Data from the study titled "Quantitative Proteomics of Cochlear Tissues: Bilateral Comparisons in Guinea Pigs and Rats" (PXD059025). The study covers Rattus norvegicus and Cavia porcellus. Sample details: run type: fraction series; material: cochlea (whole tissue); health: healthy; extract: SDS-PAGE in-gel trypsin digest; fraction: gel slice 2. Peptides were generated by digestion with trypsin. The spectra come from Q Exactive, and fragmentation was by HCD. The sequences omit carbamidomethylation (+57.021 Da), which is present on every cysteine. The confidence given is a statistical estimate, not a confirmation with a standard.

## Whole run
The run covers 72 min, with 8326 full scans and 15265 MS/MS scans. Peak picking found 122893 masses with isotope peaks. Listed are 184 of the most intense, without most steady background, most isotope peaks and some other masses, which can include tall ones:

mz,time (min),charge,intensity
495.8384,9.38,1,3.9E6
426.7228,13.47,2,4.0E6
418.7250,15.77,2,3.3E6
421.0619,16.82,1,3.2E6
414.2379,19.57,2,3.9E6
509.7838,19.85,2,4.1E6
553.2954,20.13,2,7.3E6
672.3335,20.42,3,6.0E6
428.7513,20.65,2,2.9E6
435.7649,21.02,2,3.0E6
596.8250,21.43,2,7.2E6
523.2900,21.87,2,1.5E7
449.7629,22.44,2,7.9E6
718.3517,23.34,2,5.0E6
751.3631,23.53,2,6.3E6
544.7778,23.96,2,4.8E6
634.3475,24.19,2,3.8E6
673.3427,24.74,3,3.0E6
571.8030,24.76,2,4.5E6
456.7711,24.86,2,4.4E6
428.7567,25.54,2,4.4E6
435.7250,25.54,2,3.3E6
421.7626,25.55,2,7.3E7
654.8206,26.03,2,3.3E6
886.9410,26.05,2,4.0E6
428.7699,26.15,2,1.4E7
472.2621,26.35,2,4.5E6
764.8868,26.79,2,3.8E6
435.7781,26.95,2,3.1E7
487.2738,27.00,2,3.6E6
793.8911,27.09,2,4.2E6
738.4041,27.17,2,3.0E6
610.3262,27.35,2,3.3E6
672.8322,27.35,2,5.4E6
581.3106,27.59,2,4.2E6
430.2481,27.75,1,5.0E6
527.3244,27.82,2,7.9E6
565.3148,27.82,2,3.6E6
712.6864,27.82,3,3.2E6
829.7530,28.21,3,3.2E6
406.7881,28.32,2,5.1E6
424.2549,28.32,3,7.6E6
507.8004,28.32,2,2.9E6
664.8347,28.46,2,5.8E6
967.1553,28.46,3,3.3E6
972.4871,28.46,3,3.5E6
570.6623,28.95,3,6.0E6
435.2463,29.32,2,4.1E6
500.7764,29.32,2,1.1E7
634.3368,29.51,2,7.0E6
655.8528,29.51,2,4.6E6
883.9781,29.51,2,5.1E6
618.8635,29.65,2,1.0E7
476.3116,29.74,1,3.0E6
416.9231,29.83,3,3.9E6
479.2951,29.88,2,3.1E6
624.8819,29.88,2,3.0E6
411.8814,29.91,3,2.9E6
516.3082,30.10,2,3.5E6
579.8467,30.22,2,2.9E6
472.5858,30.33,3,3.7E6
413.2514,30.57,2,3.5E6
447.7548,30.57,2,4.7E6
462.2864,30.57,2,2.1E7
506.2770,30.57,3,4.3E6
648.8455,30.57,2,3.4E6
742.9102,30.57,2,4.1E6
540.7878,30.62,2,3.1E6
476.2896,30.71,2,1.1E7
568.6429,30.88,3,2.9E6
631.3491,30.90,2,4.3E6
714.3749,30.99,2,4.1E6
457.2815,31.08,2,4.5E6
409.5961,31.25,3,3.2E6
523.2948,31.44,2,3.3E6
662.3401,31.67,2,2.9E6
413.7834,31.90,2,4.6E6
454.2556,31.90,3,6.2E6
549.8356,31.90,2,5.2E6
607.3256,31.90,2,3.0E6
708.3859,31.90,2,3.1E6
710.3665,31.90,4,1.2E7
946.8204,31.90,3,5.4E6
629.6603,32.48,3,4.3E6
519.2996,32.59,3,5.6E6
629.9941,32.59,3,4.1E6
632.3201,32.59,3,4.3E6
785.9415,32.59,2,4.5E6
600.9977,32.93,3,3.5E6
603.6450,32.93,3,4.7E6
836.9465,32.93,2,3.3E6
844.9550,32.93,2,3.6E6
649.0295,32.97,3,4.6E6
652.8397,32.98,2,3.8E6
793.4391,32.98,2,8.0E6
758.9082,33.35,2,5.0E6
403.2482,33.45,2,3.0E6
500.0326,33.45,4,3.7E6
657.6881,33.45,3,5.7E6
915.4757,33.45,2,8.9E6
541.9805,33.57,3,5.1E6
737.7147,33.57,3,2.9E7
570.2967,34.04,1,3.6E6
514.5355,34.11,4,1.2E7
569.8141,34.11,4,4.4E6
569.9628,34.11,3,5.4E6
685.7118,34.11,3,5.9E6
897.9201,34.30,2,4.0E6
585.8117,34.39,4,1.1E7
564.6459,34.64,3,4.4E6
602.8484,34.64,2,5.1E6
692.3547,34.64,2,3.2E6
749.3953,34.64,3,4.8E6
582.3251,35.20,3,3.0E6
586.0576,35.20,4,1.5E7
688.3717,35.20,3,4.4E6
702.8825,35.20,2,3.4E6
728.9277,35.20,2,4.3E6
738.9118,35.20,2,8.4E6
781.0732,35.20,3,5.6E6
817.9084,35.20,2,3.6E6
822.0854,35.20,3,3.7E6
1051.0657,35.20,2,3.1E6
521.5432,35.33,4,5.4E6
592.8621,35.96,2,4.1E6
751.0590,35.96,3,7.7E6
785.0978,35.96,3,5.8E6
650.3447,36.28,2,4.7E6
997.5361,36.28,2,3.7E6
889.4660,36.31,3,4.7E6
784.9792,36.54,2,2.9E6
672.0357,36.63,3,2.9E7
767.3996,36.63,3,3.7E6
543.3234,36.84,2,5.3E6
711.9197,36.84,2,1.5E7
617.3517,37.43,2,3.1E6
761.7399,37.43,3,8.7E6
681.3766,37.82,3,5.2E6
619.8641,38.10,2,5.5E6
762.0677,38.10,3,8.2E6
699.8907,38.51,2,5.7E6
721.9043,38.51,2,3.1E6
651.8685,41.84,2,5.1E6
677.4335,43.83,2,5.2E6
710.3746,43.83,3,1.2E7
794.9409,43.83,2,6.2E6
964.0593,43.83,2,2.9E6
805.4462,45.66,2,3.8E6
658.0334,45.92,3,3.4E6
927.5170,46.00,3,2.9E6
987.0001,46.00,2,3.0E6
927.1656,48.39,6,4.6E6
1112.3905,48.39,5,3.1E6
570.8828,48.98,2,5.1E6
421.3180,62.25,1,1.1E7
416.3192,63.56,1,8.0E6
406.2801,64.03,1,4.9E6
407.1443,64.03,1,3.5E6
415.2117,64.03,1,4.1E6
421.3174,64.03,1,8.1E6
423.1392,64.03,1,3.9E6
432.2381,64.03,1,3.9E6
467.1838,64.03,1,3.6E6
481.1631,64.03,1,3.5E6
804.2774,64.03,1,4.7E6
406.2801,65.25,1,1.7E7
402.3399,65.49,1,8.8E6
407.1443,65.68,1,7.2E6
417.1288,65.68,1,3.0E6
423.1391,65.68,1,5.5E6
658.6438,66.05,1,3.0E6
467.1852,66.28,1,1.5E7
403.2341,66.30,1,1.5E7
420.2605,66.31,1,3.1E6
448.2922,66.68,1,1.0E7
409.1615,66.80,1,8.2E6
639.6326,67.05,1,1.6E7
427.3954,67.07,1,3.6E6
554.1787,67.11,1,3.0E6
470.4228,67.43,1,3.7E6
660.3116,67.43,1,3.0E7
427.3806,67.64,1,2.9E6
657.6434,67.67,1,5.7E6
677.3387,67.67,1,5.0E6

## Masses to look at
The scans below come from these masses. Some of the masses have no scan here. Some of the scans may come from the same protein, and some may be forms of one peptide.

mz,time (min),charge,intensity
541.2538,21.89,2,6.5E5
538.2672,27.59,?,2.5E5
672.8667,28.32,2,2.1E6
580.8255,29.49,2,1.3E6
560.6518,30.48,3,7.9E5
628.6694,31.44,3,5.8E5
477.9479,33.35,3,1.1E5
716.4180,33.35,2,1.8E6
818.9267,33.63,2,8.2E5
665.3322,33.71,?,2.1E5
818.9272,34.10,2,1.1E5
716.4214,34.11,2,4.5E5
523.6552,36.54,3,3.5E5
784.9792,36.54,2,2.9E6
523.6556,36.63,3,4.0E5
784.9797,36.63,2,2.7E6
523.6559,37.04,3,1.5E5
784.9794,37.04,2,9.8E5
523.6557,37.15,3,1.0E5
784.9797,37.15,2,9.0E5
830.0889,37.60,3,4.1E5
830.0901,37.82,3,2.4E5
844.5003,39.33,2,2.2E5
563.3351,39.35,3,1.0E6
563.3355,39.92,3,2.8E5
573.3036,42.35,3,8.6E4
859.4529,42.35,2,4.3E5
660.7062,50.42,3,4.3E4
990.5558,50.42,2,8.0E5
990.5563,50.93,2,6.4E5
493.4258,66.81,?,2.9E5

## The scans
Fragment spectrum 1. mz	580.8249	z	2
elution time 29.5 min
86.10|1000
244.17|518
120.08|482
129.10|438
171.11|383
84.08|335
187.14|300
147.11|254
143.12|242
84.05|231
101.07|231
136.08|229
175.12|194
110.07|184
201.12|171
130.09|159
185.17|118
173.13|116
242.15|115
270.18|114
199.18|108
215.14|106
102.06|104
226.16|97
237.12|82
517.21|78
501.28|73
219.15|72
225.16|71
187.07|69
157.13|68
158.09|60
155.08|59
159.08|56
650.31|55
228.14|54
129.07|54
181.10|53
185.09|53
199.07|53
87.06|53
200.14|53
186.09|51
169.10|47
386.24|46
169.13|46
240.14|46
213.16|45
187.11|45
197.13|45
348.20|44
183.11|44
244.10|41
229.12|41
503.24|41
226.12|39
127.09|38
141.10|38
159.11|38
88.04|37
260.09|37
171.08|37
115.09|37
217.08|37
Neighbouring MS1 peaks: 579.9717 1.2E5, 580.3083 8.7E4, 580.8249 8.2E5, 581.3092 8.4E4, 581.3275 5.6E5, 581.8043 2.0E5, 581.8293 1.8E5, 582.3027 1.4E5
First choice: VAVIQFSGDPK
Confidence: high, 99%
Runners-up: none in contention
Source protein: Collagen type VI alpha 3 chain (COL6A3, A0A286XZP1, Cavia porcellus)
Assignments:
147.11: y1 +K
244.17: y2 +P
503.24: y5 +SGD
650.31: y6 +F
171.11: b2 +VA
270.18: b3 +V
129.10: y1-18
130.09: y1-17
226.16: y2-18
143.12: a2
260.09: int SGD
84.05: Imm-Q-17
84.08: Imm-K-17
86.10: Imm-L/I
88.04: Imm-D
101.07: Imm-Q
120.08: Imm-F

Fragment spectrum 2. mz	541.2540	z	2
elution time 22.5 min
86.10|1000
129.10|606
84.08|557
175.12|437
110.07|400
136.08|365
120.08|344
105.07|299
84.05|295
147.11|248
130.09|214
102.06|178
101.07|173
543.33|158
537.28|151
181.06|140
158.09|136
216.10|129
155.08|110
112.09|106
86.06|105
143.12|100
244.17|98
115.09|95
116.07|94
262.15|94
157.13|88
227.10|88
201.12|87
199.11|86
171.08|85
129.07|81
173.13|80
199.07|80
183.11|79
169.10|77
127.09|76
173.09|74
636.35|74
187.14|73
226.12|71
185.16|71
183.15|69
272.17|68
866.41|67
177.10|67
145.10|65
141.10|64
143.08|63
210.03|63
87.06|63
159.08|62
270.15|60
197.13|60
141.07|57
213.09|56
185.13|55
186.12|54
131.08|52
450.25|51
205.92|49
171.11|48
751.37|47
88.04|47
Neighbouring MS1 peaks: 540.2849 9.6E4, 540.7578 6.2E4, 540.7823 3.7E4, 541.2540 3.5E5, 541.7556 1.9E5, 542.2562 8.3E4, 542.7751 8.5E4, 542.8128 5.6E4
First choice: SQDDVSGFAR
Confidence: high, 99%
Runners-up: none in contention
Source protein: Collagen type VI alpha 3 chain (COL6A3, A0A286XZP1, Cavia porcellus)
Assignments:
175.12: y1 +R
450.25: y4 +GFA
537.28: y5 +S
636.35: y6 +V
751.37: y7 +D
866.41: y8 +D
216.10: b2 +SQ
158.09: y1-17
199.07: b2-17
84.05: Imm-Q-17
88.04: Imm-D
101.07: Imm-Q
112.09: Imm-R-17
120.08: Imm-F

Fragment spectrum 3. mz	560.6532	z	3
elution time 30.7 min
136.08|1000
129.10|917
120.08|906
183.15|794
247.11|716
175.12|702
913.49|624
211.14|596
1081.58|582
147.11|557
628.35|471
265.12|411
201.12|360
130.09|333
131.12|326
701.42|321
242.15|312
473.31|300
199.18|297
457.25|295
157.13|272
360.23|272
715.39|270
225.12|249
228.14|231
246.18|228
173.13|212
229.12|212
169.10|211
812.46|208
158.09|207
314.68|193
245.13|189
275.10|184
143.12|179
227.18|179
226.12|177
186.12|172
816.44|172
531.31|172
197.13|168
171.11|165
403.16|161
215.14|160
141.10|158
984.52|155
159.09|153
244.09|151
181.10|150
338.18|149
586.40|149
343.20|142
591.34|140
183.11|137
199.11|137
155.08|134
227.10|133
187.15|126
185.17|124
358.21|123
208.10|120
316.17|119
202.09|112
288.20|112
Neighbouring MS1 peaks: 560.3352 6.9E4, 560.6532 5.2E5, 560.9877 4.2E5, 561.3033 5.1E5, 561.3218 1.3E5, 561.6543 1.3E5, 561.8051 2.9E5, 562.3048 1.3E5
First choice: LQPIFPAPTSPGGNKR
Confidence: high, 99%
Runners-up: none in contention
Source protein: Collagen type VI alpha 3 chain (COL6A3, A0A286XZP1, Cavia porcellus)
Assignments:
175.12: y1 +R
531.31: y5
628.35: y6 +P
314.68: y6^2
715.39: y7 +S
816.44: y8 +T
913.49: y9 +P
457.25: y9^2
984.52: y10 +A
1081.58: y11 +P
242.15: b2 +LQ
158.09: y1-17
225.12: b2-17
316.17: int FPA
358.21: int PIF
120.08: Imm-F

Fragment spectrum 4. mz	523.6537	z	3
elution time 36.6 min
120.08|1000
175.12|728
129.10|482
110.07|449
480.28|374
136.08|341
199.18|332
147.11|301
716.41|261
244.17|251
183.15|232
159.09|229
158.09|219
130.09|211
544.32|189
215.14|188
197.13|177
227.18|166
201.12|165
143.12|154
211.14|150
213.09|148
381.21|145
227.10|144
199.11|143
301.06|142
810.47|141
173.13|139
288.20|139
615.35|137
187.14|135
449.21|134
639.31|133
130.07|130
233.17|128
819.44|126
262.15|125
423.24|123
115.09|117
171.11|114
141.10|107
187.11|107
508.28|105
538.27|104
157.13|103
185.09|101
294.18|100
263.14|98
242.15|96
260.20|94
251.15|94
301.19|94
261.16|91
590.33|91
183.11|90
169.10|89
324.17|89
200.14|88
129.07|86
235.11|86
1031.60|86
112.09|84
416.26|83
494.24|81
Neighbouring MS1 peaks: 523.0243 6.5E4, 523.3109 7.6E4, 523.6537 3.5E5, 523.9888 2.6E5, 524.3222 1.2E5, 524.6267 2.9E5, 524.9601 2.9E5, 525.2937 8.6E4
First choice: LLTPITTLTAQQIR
Confidence: high, 99%
Runners-up: none in contention
Source protein: Collagen type VI alpha 3 chain (COL6A3, A0A286XZP1, Cavia porcellus)
Assignments:
175.12: y1 +R
288.20: y2 +I
416.26: y3 +Q
544.32: y4 +Q
615.35: y5 +A
716.41: y6 +T
227.18: b2 +LL
158.09: y1-17
199.18: a2
112.09: Imm-R-17
Apparently also in the isolation window: VSHLLGINVTDFTR (3+, m/z 524.63): b2 187.11, b3 324.17, y3 423.24, y4 538.27, y5 639.31

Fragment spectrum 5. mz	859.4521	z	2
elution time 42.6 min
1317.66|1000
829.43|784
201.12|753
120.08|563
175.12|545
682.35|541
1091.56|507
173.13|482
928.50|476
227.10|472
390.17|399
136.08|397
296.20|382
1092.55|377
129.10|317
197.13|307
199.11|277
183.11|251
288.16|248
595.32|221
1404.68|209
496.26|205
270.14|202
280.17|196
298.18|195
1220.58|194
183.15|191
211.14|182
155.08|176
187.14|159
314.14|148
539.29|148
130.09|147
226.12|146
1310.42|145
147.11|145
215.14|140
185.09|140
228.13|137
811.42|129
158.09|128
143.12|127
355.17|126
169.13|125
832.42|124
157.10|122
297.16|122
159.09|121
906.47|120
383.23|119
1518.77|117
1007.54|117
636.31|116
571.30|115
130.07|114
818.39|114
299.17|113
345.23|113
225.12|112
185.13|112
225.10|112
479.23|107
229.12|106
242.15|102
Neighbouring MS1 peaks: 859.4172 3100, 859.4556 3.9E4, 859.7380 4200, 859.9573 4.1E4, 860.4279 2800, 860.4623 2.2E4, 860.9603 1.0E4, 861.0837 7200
First choice: ISLSPEYVFSVSSFR
Confidence: high, 99%
Runners-up: none in contention
Source protein: Collagen type VI alpha 3 chain (COL6A3, A0A286XZP1, Cavia porcellus)
Assignments:
175.12: y1 +R
496.26: y4 +SSF
595.32: y5 +V
682.35: y6 +S
829.43: y7 +F
928.50: y8 +V
1091.56: y9 +Y
1220.58: y10 +E
1317.66: y11 +P
1404.68: y12 +S
201.12: b2 +IS
158.09: y1-17
479.23: y4-17
811.42: y7-18
183.11: b2-18
296.20: b3-18
383.23: b4-18
173.13: a2
157.10: int SP-28
185.09: int SP
199.11: int PE-28
227.10: int PE
270.14: int SLS-18
280.17: int LSP-18
288.16: int SLS
298.18: int LSP
314.14: int SPE
390.17: int PEY
636.31: int PEYVF
120.08: Imm-F
136.08: Imm-Y

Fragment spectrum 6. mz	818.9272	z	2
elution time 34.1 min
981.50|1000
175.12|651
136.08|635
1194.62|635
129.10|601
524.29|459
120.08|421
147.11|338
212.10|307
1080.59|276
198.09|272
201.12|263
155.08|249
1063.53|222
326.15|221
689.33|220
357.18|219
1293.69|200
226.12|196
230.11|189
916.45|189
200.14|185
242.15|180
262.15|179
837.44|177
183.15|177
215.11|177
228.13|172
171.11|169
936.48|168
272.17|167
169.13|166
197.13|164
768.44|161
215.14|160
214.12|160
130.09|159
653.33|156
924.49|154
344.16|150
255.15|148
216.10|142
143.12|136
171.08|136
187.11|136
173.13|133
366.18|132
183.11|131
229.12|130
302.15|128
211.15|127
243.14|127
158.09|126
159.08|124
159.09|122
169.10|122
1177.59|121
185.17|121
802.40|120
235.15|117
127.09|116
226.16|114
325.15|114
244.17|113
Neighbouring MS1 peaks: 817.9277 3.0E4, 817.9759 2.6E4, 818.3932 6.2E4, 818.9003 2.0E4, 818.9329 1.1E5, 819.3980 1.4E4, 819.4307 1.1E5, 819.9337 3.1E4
First choice: GGTQVNVGSALEYVSR
Confidence: high, 99%
Runners-up: none in contention
Source protein: Collagen type VI alpha 3 chain (COL6A3, A0A286XZP1, Cavia porcellus)
Assignments:
175.12: y1 +R
262.15: y2 +S
524.29: y4 +YV
653.33: y5 +E
837.44: y7 +AL
924.49: y8 +S
981.50: y9 +G
1194.62: y11 +NV
1293.69: y12 +V
216.10: b3 +GGT
344.16: b4 +Q
158.09: y1-17
1177.59: y11-17
198.09: b3-18
326.15: b4-18
136.08: Imm-Y

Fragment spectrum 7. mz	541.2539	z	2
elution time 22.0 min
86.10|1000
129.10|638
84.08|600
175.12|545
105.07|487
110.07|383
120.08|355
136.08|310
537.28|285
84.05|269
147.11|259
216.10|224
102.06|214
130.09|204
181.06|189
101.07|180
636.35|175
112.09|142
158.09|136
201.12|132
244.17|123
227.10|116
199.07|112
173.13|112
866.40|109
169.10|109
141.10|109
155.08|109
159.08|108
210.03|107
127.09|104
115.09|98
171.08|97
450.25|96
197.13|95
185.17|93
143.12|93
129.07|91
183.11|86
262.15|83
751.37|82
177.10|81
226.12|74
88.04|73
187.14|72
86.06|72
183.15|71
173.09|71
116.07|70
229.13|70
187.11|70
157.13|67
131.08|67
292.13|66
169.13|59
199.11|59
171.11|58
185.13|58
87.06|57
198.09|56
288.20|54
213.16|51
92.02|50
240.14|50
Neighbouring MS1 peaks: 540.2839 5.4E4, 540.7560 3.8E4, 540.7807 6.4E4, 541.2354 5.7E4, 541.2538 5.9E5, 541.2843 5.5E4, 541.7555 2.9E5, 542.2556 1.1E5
The same precursor as scan 2. Recurring here: that scan's b2, y1, y4, y5, y6, y7 and y8.
First choice: SQDDVSGFAR
Confidence: high, 99%
Runners-up: none in contention
Source protein: Collagen type VI alpha 3 chain (COL6A3, A0A286XZP1, Cavia porcellus)
Assignments:
175.12: y1 +R
450.25: y4 +GFA
537.28: y5 +S
636.35: y6 +V
751.37: y7 +D
866.40: y8 +D
216.10: b2 +SQ
158.09: y1-17
229.13: y2-17
198.09: b2-18
199.07: b2-17
292.13: int SGF
84.05: Imm-Q-17
88.04: Imm-D
101.07: Imm-Q
112.09: Imm-R-17
120.08: Imm-F

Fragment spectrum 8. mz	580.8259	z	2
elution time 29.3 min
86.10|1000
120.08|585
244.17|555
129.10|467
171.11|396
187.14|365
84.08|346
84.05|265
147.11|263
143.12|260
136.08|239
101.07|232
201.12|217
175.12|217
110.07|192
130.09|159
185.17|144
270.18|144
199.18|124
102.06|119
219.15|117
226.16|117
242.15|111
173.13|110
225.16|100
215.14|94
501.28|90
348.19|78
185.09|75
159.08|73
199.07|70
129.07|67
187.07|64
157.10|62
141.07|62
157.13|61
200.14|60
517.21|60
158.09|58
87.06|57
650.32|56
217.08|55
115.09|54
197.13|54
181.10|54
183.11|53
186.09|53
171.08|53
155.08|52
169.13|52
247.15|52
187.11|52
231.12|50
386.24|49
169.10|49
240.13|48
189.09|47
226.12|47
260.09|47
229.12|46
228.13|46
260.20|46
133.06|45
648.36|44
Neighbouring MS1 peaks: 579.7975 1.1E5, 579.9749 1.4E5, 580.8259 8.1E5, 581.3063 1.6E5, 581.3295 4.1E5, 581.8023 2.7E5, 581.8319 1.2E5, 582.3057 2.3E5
Same precursor as scan 1 and at about the same time. Recurring here: that scan's b2, b3, y1, y2 and y6.
First choice: VAVIQFSGDPK
Confidence: high, 99%
Runners-up: none in contention
Source protein: Collagen type VI alpha 3 chain (COL6A3, A0A286XZP1, Cavia porcellus)
Assignments:
147.11: y1 +K
244.17: y2 +P
650.32: y6
171.11: b2 +VA
270.18: b3 +V
129.10: y1-18
130.09: y1-17
226.16: y2-18
143.12: a2
260.09: int SGD
84.05: Imm-Q-17
84.08: Imm-K-17
86.10: Imm-L/I
101.07: Imm-Q
120.08: Imm-F

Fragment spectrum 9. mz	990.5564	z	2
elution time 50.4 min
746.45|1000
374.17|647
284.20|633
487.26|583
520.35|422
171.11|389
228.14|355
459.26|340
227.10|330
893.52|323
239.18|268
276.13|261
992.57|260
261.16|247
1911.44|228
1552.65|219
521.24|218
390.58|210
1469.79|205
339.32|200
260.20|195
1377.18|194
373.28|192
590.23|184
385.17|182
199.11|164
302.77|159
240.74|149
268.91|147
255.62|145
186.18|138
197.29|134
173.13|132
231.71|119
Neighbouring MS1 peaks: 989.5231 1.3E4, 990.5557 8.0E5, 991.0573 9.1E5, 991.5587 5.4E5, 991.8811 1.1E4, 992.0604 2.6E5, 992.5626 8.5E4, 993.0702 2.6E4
First choice: IGLVQFSNEVFPEFLLK
Confidence: high, 99%
Runners-up: none in contention
Source protein: Collagen type VI alpha 3 chain (COL6A3, A0A286XZP1, Cavia porcellus)
Assignments:
260.20: y2 +LK
373.28: y3 +L
520.35: y4 +F
746.45: y6 +PE
893.52: y7 +F
992.57: y8 +V
171.11: b2 +IG
284.20: b3 +L
374.17: int FPE
487.26: int PEFL

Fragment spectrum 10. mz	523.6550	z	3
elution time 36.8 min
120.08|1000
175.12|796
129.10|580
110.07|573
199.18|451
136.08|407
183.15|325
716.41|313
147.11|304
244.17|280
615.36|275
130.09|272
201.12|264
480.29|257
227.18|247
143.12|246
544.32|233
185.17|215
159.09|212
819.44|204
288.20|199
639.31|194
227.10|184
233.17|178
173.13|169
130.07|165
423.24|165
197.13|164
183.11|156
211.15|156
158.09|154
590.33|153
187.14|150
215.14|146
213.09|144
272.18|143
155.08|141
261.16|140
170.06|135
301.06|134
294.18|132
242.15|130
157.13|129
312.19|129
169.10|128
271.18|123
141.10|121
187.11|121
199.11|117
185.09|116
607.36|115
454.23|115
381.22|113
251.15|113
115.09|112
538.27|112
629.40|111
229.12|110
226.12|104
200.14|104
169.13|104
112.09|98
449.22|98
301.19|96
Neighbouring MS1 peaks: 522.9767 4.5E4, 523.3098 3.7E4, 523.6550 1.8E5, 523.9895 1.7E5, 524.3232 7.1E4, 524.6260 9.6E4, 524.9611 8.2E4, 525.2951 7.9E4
The same precursor as scan 4 and at about the same time. Shared peaks include that scan's b2, y1, y2, y4, y5 and y6.
First choice: LLTPITTLTAQQIR
Confidence: fairly high, 90%
Runners-up: none in contention
Source protein: Collagen type VI alpha 3 chain (COL6A3, A0A286XZP1, Cavia porcellus)
Assignments:
175.12: y1 +R
288.20: y2 +I
544.32: y4 +QQ
615.36: y5 +A
716.41: y6 +T
227.18: b2 +LL
158.09: y1-17
271.18: y2-17
199.18: a2
294.18: int LTP-18
312.19: int LTP
112.09: Imm-R-17

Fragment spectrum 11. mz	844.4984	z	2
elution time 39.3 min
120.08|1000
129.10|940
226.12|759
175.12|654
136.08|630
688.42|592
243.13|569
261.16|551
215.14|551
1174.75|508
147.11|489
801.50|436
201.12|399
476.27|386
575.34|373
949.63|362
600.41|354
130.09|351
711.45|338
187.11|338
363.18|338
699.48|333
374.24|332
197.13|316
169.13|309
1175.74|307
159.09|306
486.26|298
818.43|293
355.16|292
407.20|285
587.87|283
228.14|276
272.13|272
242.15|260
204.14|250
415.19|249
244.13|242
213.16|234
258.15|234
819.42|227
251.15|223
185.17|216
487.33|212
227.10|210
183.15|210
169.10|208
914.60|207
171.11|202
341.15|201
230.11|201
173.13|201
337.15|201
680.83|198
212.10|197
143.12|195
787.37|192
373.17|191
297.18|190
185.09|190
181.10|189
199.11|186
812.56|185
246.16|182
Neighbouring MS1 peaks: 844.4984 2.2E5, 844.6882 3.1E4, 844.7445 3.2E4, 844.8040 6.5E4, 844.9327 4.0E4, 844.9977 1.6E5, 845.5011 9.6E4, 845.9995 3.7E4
First choice: IEDGVPQHLVLLLGGK
Confidence: high, 99%
Runners-up: none in contention
Source protein: Collagen type VI alpha 3 chain (COL6A3, A0A286XZP1, Cavia porcellus)
Assignments:
147.11: y1 +K
204.14: y2 +G
261.16: y3 +G
374.24: y4 +L
487.33: y5 +L
600.41: y6 +L
699.48: y7 +V
812.56: y8 +L
949.63: y9 +H
1174.75: y11 +PQ
587.87: y11^2
243.13: b2 +IE
415.19: b4 +DG
129.10: y1-18
130.09: y1-17
187.11: y2-17
244.13: y3-17
486.26: b9-18^2
215.14: a2
228.14: int LGG
272.13: int DGV
363.18: int PQH
476.27: int PQHL
575.34: int PQHLV
688.42: int PQHLVL

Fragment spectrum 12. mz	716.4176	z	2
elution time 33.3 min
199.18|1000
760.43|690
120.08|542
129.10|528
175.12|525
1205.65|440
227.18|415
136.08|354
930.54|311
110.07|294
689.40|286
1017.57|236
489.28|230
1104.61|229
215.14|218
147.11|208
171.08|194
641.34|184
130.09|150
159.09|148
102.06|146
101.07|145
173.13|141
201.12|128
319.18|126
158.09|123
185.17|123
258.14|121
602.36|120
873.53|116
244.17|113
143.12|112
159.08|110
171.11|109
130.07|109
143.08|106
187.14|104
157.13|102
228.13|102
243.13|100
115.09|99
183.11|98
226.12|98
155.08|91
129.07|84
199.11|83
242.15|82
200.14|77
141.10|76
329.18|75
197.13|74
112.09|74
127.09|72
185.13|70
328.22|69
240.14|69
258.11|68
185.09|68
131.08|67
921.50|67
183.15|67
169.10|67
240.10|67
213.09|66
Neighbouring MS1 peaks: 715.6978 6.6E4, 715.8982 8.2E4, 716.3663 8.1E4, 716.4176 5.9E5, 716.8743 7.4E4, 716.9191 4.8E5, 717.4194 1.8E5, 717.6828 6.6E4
First choice: IITSSGIASLGIGSR
Confidence: high, 99%
Runners-up: none in contention
Source protein: Collagen type VI alpha 3 chain (COL6A3, A0A286XZP1, Cavia porcellus)
Assignments:
175.12: y1 +R
319.18: y3 +GS
489.28: y5 +GI
602.36: y6 +L
689.40: y7 +S
760.43: y8 +A
873.53: y9 +I
930.54: y10 +G
1017.57: y11 +S
1104.61: y12 +S
1205.65: y13 +T
227.18: b2 +II
328.22: b3 +T
158.09: y1-17
199.18: a2
131.08: int AS-28
143.12: int GI-28
157.13: int IA-28
159.08: int AS
171.11: int GI
173.13: int SL-28
183.11: int SL-18
185.13: int IA
187.14: int IT-28
197.13: int IT-18
201.12: int SL
215.14: int IT
228.13: int GIG
240.14: int SGI-18
242.15: int GIA
258.14: int SGI
329.18: int SGIA
112.09: Imm-R-17

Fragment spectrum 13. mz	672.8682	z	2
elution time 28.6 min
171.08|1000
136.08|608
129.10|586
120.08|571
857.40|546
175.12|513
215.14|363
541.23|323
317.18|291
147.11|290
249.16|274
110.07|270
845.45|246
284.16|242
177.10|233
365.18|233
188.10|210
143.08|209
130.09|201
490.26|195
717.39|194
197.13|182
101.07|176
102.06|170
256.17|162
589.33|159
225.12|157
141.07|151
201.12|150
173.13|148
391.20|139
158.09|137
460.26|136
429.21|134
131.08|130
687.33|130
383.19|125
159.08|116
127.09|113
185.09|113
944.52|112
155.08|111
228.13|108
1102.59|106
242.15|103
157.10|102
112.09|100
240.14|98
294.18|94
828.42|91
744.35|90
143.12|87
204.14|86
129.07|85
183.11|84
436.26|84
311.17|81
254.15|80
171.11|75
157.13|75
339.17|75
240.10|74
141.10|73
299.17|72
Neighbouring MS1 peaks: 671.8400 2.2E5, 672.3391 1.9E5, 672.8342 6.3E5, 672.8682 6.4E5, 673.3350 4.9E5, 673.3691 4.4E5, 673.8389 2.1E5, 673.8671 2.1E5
First choice: ELGTVQQVVSER
Confidence: high, 99%
Runners-up: none in contention
Source protein: Collagen type VI alpha 3 chain (COL6A3, A0A286XZP1, Cavia porcellus)
Assignments:
175.12: y1 +R
391.20: y3 +SE
490.26: y4 +V
589.33: y5 +V
717.39: y6 +Q
845.45: y7 +Q
944.52: y8 +V
1102.59: y10 +GT
158.09: y1-17
828.42: y7-17
225.12: b2-18
383.19: b4-18
102.06: a1
215.14: a2
101.07: Imm-Q
112.09: Imm-R-17

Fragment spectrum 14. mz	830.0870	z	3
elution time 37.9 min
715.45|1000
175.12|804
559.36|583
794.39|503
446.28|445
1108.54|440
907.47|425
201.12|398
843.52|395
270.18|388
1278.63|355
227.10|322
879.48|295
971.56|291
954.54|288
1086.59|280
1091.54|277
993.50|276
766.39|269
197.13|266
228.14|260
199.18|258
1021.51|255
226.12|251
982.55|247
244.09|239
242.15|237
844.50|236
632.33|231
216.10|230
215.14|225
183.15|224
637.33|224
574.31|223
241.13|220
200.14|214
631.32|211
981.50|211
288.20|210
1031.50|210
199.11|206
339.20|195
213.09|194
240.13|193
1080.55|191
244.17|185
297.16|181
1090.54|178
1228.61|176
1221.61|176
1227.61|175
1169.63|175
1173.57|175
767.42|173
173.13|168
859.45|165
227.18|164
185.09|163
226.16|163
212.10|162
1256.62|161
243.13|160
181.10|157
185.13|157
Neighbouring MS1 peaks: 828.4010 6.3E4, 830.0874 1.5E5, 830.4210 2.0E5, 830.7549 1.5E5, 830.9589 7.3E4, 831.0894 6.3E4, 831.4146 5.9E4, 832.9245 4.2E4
First choice: TRPEFYLNSFM[+15.9949]DQQGVISAIR
Confidence: high, 99%
Runners-up: none in contention
Source protein: Collagen type VI alpha 3 chain (COL6A3, A0A286XZP1, Cavia porcellus)
Assignments:
175.12: y1 +R
288.20: y2 +I
446.28: y4 +SA
559.36: y5 +I
715.45: y7 +GV
843.52: y8 +Q
971.56: y9 +Q
1086.59: y10 +D
631.32: b5
794.39: b6 +Y
907.47: b7 +L
1021.51: b8 +N
1108.54: b9 +S
954.54: y9-17
1169.63: y11-64
241.13: b2-17
1090.54: b9-18
766.39: a6
879.48: a7
1080.55: a9
270.18: int GVI

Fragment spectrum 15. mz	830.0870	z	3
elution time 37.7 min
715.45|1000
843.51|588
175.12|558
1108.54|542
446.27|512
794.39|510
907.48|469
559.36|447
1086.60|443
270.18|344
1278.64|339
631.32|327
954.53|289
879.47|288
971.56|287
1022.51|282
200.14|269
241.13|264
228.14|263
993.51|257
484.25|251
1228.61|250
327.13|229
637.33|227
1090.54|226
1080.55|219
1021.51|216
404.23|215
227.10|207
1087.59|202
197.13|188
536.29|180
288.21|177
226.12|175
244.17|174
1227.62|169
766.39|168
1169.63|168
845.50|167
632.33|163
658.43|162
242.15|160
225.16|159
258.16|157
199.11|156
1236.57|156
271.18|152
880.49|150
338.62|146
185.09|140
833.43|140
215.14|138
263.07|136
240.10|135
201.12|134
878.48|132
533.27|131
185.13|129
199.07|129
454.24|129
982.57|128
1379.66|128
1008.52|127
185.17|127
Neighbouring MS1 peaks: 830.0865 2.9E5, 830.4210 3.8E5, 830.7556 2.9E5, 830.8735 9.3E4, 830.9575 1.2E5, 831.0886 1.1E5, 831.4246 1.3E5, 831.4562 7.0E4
The same precursor as scan 14 and at about the same time. The peaks in common include scan 14's y1, y2, y4, y5, y7, y8, y9 and y10.
First choice: TRPEFYLNSFM[+15.9949]DQQGVISAIR
Confidence: high, 99%
Runners-up: none in contention
Source protein: Collagen type VI alpha 3 chain (COL6A3, A0A286XZP1, Cavia porcellus)
Assignments:
175.12: y1 +R
288.21: y2 +I
446.27: y4 +SA
559.36: y5 +I
658.43: y6 +V
715.45: y7 +G
843.51: y8 +Q
971.56: y9 +Q
1086.60: y10 +D
258.16: b2 +TR
484.25: b4 +PE
631.32: b5 +F
794.39: b6 +Y
907.48: b7 +L
454.24: b7^2
1021.51: b8 +N
1108.54: b9 +S
271.18: y2-17
954.53: y9-17
1169.63: y11-64
241.13: b2-17
1090.54: b9-18
766.39: a6
879.47: a7
1080.55: a9
185.13: int AI
199.11: int PE-28
200.14: int LN-28
201.12: int IS
227.10: int PE
228.14: int LN
263.07: int M[+15.9949]D
270.18: int GVI

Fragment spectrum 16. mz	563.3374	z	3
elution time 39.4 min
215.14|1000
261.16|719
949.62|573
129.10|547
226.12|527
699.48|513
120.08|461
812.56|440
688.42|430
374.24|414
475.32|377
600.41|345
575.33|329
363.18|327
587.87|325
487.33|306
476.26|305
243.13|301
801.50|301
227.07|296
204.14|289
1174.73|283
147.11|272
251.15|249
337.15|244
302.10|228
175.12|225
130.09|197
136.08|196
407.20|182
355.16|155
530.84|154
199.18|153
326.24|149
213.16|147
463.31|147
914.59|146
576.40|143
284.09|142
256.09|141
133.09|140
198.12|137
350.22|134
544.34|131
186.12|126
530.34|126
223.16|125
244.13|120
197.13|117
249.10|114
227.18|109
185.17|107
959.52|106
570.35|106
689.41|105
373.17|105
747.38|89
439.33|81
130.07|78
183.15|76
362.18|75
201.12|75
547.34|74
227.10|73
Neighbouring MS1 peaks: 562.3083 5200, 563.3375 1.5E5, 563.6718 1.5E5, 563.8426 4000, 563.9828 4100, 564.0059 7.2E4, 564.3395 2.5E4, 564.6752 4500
Same neutral mass as scan 11, in a different charge state and at about the same time. Recurring here: that scan's y4, y5, y6, y7, y8, y9, y11 and y11^2.
First choice: IEDGVPQHLVLLLGGK
Confidence: high, 99%
Runners-up: none in contention
Source protein: Collagen type VI alpha 3 chain (COL6A3, A0A286XZP1, Cavia porcellus)
Assignments:
147.11: y1 +K
204.14: y2 +G
261.16: y3 +G
374.24: y4 +L
487.33: y5 +L
600.41: y6 +L
699.48: y7 +V
812.56: y8 +L
949.62: y9 +H
475.32: y9^2
1174.73: y11 +PQ
587.87: y11^2
243.13: b2 +IE
129.10: y1-18
130.09: y1-17
186.12: y2-18
244.13: y3-17
530.84: y10-17^2
215.14: a2
185.17: int LV-28
197.13: int VP
198.12: int PQ-28
199.18: int LL-28
213.16: int LV
223.16: int HL-28
226.12: int PQ
227.18: int LL
251.15: int HL
284.09: int EDG-18
302.10: int EDG
326.24: int LVL
350.22: int HLV
363.18: int PQH
439.33: int LVLL
463.31: int HLVL
476.26: int PQHL
575.33: int PQHLV
688.42: int PQHLVL

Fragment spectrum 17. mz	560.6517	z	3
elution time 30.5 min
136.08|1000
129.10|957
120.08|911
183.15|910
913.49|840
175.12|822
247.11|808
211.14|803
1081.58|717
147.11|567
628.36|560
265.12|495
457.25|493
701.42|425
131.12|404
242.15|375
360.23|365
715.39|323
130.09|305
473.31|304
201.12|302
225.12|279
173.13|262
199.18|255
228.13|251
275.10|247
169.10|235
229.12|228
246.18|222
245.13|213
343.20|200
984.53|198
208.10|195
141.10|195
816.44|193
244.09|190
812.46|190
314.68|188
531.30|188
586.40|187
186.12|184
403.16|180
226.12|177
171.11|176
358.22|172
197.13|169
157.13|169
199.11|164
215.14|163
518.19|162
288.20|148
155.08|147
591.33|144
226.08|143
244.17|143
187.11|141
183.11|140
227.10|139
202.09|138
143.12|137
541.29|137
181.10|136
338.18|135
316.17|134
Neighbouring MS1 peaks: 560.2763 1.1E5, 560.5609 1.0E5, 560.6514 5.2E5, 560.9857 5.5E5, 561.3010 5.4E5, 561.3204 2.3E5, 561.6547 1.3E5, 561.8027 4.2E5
Same precursor as scan 3 and at about the same time. Shared peaks include that scan's y6, y6^2, y7, y8, y9, y9^2, y10 and y11.
First choice: LQPIFPAPTSPGGNKR
Confidence: high, 99%
Runners-up: none in contention
Source protein: Collagen type VI alpha 3 chain (COL6A3, A0A286XZP1, Cavia porcellus)
Assignments:
175.12: y1 +R
531.30: y5
628.36: y6 +P
314.68: y6^2
715.39: y7 +S
816.44: y8 +T
913.49: y9 +P
457.25: y9^2
984.53: y10 +A
1081.58: y11 +P
541.29: y11^2
242.15: b2 +LQ
225.12: b2-17
316.17: int FPA
358.22: int PIF
120.08: Imm-F

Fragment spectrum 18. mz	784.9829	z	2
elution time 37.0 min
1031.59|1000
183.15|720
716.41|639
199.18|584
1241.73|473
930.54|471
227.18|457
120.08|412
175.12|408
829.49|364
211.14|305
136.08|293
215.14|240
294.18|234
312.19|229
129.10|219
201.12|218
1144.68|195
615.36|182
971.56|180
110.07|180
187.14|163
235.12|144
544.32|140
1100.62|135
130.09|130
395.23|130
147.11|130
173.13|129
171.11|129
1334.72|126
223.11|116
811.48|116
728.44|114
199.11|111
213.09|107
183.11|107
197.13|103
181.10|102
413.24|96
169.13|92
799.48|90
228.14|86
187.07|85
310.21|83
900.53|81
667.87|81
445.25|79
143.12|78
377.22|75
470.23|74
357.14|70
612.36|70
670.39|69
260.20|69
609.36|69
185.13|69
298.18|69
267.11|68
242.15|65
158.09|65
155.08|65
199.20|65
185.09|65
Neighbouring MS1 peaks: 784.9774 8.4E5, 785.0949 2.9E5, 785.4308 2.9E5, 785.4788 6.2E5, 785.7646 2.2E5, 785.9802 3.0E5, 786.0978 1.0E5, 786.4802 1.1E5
Same neutral mass as scan 10, in a different charge state and at about the same time. The peaks in common include that scan's b2, y1, y4, y5 and y6.
First choice: LLTPITTLTAQQIR
Confidence: high, 99%
Runners-up: none in contention
Source protein: Collagen type VI alpha 3 chain (COL6A3, A0A286XZP1, Cavia porcellus)
Assignments:
175.12: y1 +R
544.32: y4 +QQI
615.36: y5 +A
716.41: y6 +T
829.49: y7 +L
930.54: y8 +T
1031.59: y9 +T
1144.68: y10 +I
1241.73: y11 +P
227.18: b2 +LL
158.09: y1-17
811.48: y7-18
612.36: y11-18^2
310.21: b3-18
199.18: a2
171.11: int TP-28
181.10: int TP-18
183.15: int PI-28
187.14: int LT-28
197.13: int LT-18
199.11: int TP
211.14: int PI
215.14: int LT
242.15: int QI
294.18: int LTP-18
312.19: int LTP
413.24: int TPIT
Apparently also in the isolation window: ISGETIFVTAPHEATAGIIGVNR (3+, m/z 785.10): b2 201.12, y4 445.25, y7 728.44, y9 900.53, y13 1334.72

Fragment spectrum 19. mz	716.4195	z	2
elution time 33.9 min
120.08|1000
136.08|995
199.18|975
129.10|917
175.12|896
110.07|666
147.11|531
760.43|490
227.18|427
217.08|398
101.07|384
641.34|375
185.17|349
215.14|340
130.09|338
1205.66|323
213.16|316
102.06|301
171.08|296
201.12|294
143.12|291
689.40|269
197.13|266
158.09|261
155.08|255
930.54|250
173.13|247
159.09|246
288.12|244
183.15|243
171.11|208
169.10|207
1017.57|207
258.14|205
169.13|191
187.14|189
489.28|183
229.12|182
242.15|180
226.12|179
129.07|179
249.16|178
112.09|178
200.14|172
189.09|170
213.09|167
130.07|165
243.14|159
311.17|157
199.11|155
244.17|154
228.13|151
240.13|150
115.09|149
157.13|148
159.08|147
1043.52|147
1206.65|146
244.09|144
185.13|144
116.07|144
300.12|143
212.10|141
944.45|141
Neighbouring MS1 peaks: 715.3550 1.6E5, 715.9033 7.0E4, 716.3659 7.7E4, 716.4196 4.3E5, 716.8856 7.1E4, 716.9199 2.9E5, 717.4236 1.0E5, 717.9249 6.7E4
The same precursor as scan 12. Recurring here: scan 12's b2, y1, y5, y7, y8, y10, y11 and y13.
First choice: IITSSGIASLGIGSR
Confidence: high, 99%
Runners-up: none in contention
Source protein: Collagen type VI alpha 3 chain (COL6A3, A0A286XZP1, Cavia porcellus)
Assignments:
175.12: y1 +R
489.28: y5
689.40: y7 +SL
760.43: y8 +A
930.54: y10 +GI
1017.57: y11 +S
1205.66: y13 +TS
227.18: b2 +II
158.09: y1-17
199.18: a2
228.13: int GIG
240.13: int SGI-18
242.15: int GIA
258.14: int SGI
112.09: Imm-R-17

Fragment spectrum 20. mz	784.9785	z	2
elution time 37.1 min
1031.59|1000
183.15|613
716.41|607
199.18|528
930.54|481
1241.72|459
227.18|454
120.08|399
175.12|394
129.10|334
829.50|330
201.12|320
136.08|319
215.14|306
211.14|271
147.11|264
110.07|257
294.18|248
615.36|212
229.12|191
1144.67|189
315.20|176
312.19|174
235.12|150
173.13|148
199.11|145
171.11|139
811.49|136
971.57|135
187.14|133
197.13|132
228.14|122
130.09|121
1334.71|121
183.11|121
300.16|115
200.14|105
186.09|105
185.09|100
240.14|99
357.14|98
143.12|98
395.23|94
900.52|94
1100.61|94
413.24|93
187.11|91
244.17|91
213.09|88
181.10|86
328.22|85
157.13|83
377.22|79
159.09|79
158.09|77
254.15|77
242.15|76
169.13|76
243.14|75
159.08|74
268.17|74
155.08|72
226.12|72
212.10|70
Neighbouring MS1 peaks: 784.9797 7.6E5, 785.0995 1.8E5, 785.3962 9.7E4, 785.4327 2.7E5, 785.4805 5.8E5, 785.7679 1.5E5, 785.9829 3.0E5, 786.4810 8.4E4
Same neutral mass as scan 10, at another charge and at about the same time. Shared peaks include that scan's b2, y1, y5 and y6.
First choice: LLTPITTLTAQQIR
Confidence: high, 99%
Runners-up: none in contention
Source protein: Collagen type VI alpha 3 chain (COL6A3, A0A286XZP1, Cavia porcellus)
Assignments:
175.12: y1 +R
615.36: y5
716.41: y6 +T
829.50: y7 +L
930.54: y8 +T
1031.59: y9 +T
1144.67: y10 +I
1241.72: y11 +P
227.18: b2 +LL
328.22: b3 +T
158.09: y1-17
811.49: y7-18
199.18: a2
294.18: int LTP-18
312.19: int LTP
413.24: int TPIT

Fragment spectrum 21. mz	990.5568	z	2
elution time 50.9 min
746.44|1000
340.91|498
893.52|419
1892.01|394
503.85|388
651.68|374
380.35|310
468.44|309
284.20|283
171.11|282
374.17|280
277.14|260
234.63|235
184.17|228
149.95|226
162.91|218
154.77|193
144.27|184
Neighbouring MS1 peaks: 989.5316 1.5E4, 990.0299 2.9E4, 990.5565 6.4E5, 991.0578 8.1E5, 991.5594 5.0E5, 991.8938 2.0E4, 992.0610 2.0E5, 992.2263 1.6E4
Same precursor as scan 9. Recurring here: scan 9's b2, b3, y6 and y7.
First choice: IGLVQFSNEVFPEFLLK
Confidence: fairly high, 90%
Runners-up: none in contention
Source protein: Collagen type VI alpha 3 chain (COL6A3, A0A286XZP1, Cavia porcellus)
Assignments:
746.44: y6
893.52: y7 +F
171.11: b2 +IG
284.20: b3 +L
374.17: int FPE

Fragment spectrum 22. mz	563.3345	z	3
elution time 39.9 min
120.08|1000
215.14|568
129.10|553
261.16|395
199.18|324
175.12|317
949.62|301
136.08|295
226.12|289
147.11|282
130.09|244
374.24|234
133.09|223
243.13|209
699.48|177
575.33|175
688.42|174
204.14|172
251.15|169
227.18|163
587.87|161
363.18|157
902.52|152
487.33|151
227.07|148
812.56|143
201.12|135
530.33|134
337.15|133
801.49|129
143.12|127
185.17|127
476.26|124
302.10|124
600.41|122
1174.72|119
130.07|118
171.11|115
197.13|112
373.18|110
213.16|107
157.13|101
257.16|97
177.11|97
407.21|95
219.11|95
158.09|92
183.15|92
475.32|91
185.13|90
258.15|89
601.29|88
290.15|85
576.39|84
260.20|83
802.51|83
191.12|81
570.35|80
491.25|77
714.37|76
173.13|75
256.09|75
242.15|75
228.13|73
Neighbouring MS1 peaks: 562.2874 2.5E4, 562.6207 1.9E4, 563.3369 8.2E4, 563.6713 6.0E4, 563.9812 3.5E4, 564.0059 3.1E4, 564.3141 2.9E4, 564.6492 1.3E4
The same neutral mass as scan 11, in a different charge state. Recurring here: scan 11's y4, y5, y6, y7, y8, y9, y11 and y11^2.
First choice: IEDGVPQHLVLLLGGK
Confidence: high, 99%
Runners-up: none in contention
Source protein: Collagen type VI alpha 3 chain (COL6A3, A0A286XZP1, Cavia porcellus)
Assignments:
147.11: y1 +K
204.14: y2 +G
261.16: y3 +G
374.24: y4 +L
487.33: y5 +L
600.41: y6 +L
699.48: y7 +V
812.56: y8 +L
949.62: y9 +H
475.32: y9^2
1174.72: y11 +PQ
587.87: y11^2
243.13: b2 +IE
129.10: y1-18
130.09: y1-17
215.14: a2
228.13: int LGG
302.10: int EDG
363.18: int PQH
476.26: int PQHL
575.33: int PQHLV

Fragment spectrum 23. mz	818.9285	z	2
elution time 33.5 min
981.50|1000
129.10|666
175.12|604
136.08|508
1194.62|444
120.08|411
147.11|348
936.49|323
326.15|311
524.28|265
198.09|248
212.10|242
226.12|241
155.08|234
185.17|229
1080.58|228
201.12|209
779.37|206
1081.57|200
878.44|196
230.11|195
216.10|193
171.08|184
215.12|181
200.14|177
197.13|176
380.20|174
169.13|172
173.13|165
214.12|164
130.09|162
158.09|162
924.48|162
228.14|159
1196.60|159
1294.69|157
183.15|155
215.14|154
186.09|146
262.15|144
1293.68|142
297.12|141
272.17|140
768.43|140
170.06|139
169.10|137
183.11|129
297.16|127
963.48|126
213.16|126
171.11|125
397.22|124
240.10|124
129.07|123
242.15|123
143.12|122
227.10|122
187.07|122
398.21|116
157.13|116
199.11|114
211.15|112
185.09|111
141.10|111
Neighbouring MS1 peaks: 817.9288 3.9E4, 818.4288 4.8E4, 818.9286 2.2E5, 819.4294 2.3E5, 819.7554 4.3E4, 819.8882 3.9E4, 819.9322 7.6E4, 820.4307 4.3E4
Same precursor as scan 6. Recurring here: scan 6's b3, y1, y2, y4, y8, y9, y11 and y12.
First choice: GGTQVNVGSALEYVSR
Confidence: high, 99%
Runners-up: none in contention
Source protein: Collagen type VI alpha 3 chain (COL6A3, A0A286XZP1, Cavia porcellus)
Assignments:
175.12: y1 +R
262.15: y2 +S
524.28: y4 +YV
924.48: y8
981.50: y9 +G
1080.58: y10 +V
1194.62: y11 +N
1293.68: y12 +V
216.10: b3 +GGT
158.09: y1-17
963.48: y9-18
198.09: b3-18
326.15: b4-18
136.08: Imm-Y
1294.69: y12 isotope

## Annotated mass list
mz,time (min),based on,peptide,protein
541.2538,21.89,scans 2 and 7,SQDDVSGFAR,COL6A3
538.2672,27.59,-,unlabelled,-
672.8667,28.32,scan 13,ELGTVQQVVSER,COL6A3
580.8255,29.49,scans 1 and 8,VAVIQFSGDPK,COL6A3
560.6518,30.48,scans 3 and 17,LQPIFPAPTSPGGNKR,COL6A3
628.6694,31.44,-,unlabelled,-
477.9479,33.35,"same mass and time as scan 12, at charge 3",IITSSGIASLGIGSR,COL6A3
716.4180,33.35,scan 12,IITSSGIASLGIGSR,COL6A3
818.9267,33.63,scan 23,GGTQVNVGSALEYVSR,COL6A3
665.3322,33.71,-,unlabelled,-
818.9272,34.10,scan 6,GGTQVNVGSALEYVSR,COL6A3
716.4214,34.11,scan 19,IITSSGIASLGIGSR,COL6A3
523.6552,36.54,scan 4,LLTPITTLTAQQIR,COL6A3
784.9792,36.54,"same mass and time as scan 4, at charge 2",LLTPITTLTAQQIR,COL6A3
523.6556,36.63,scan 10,LLTPITTLTAQQIR,COL6A3
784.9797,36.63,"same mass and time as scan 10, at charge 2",LLTPITTLTAQQIR,COL6A3
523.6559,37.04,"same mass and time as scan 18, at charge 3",LLTPITTLTAQQIR,COL6A3
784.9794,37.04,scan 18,LLTPITTLTAQQIR,COL6A3
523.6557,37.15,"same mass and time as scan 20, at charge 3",LLTPITTLTAQQIR,COL6A3
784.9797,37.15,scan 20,LLTPITTLTAQQIR,COL6A3
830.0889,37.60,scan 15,TRPEFYLNSFM[+15.9949]DQQGVISAIR,COL6A3
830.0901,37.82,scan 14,TRPEFYLNSFM[+15.9949]DQQGVISAIR,COL6A3
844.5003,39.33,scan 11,IEDGVPQHLVLLLGGK,COL6A3
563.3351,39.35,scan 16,IEDGVPQHLVLLLGGK,COL6A3
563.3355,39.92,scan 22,IEDGVPQHLVLLLGGK,COL6A3
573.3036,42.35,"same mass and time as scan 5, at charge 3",ISLSPEYVFSVSSFR,COL6A3
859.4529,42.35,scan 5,ISLSPEYVFSVSSFR,COL6A3
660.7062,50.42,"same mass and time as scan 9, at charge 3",IGLVQFSNEVFPEFLLK,COL6A3
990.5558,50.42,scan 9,IGLVQFSNEVFPEFLLK,COL6A3
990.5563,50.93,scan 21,IGLVQFSNEVFPEFLLK,COL6A3
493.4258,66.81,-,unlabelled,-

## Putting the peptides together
- Scans 1, 2, 3, 4, 5, 6, 7, 8, 9, 10, 11, 12, 13, 14, 15, 16, 17, 18, 19, 20, 21, 22 and 23: 11 peptides of Collagen type VI alpha 3 chain (COL6A3, A0A286XZP1, Cavia porcellus). These scans cover residues 439-459, 556-567, 579-594, 633-643, 668-683, 743-757, 766-779, 835-851 and 896-936 of its 2507 residues.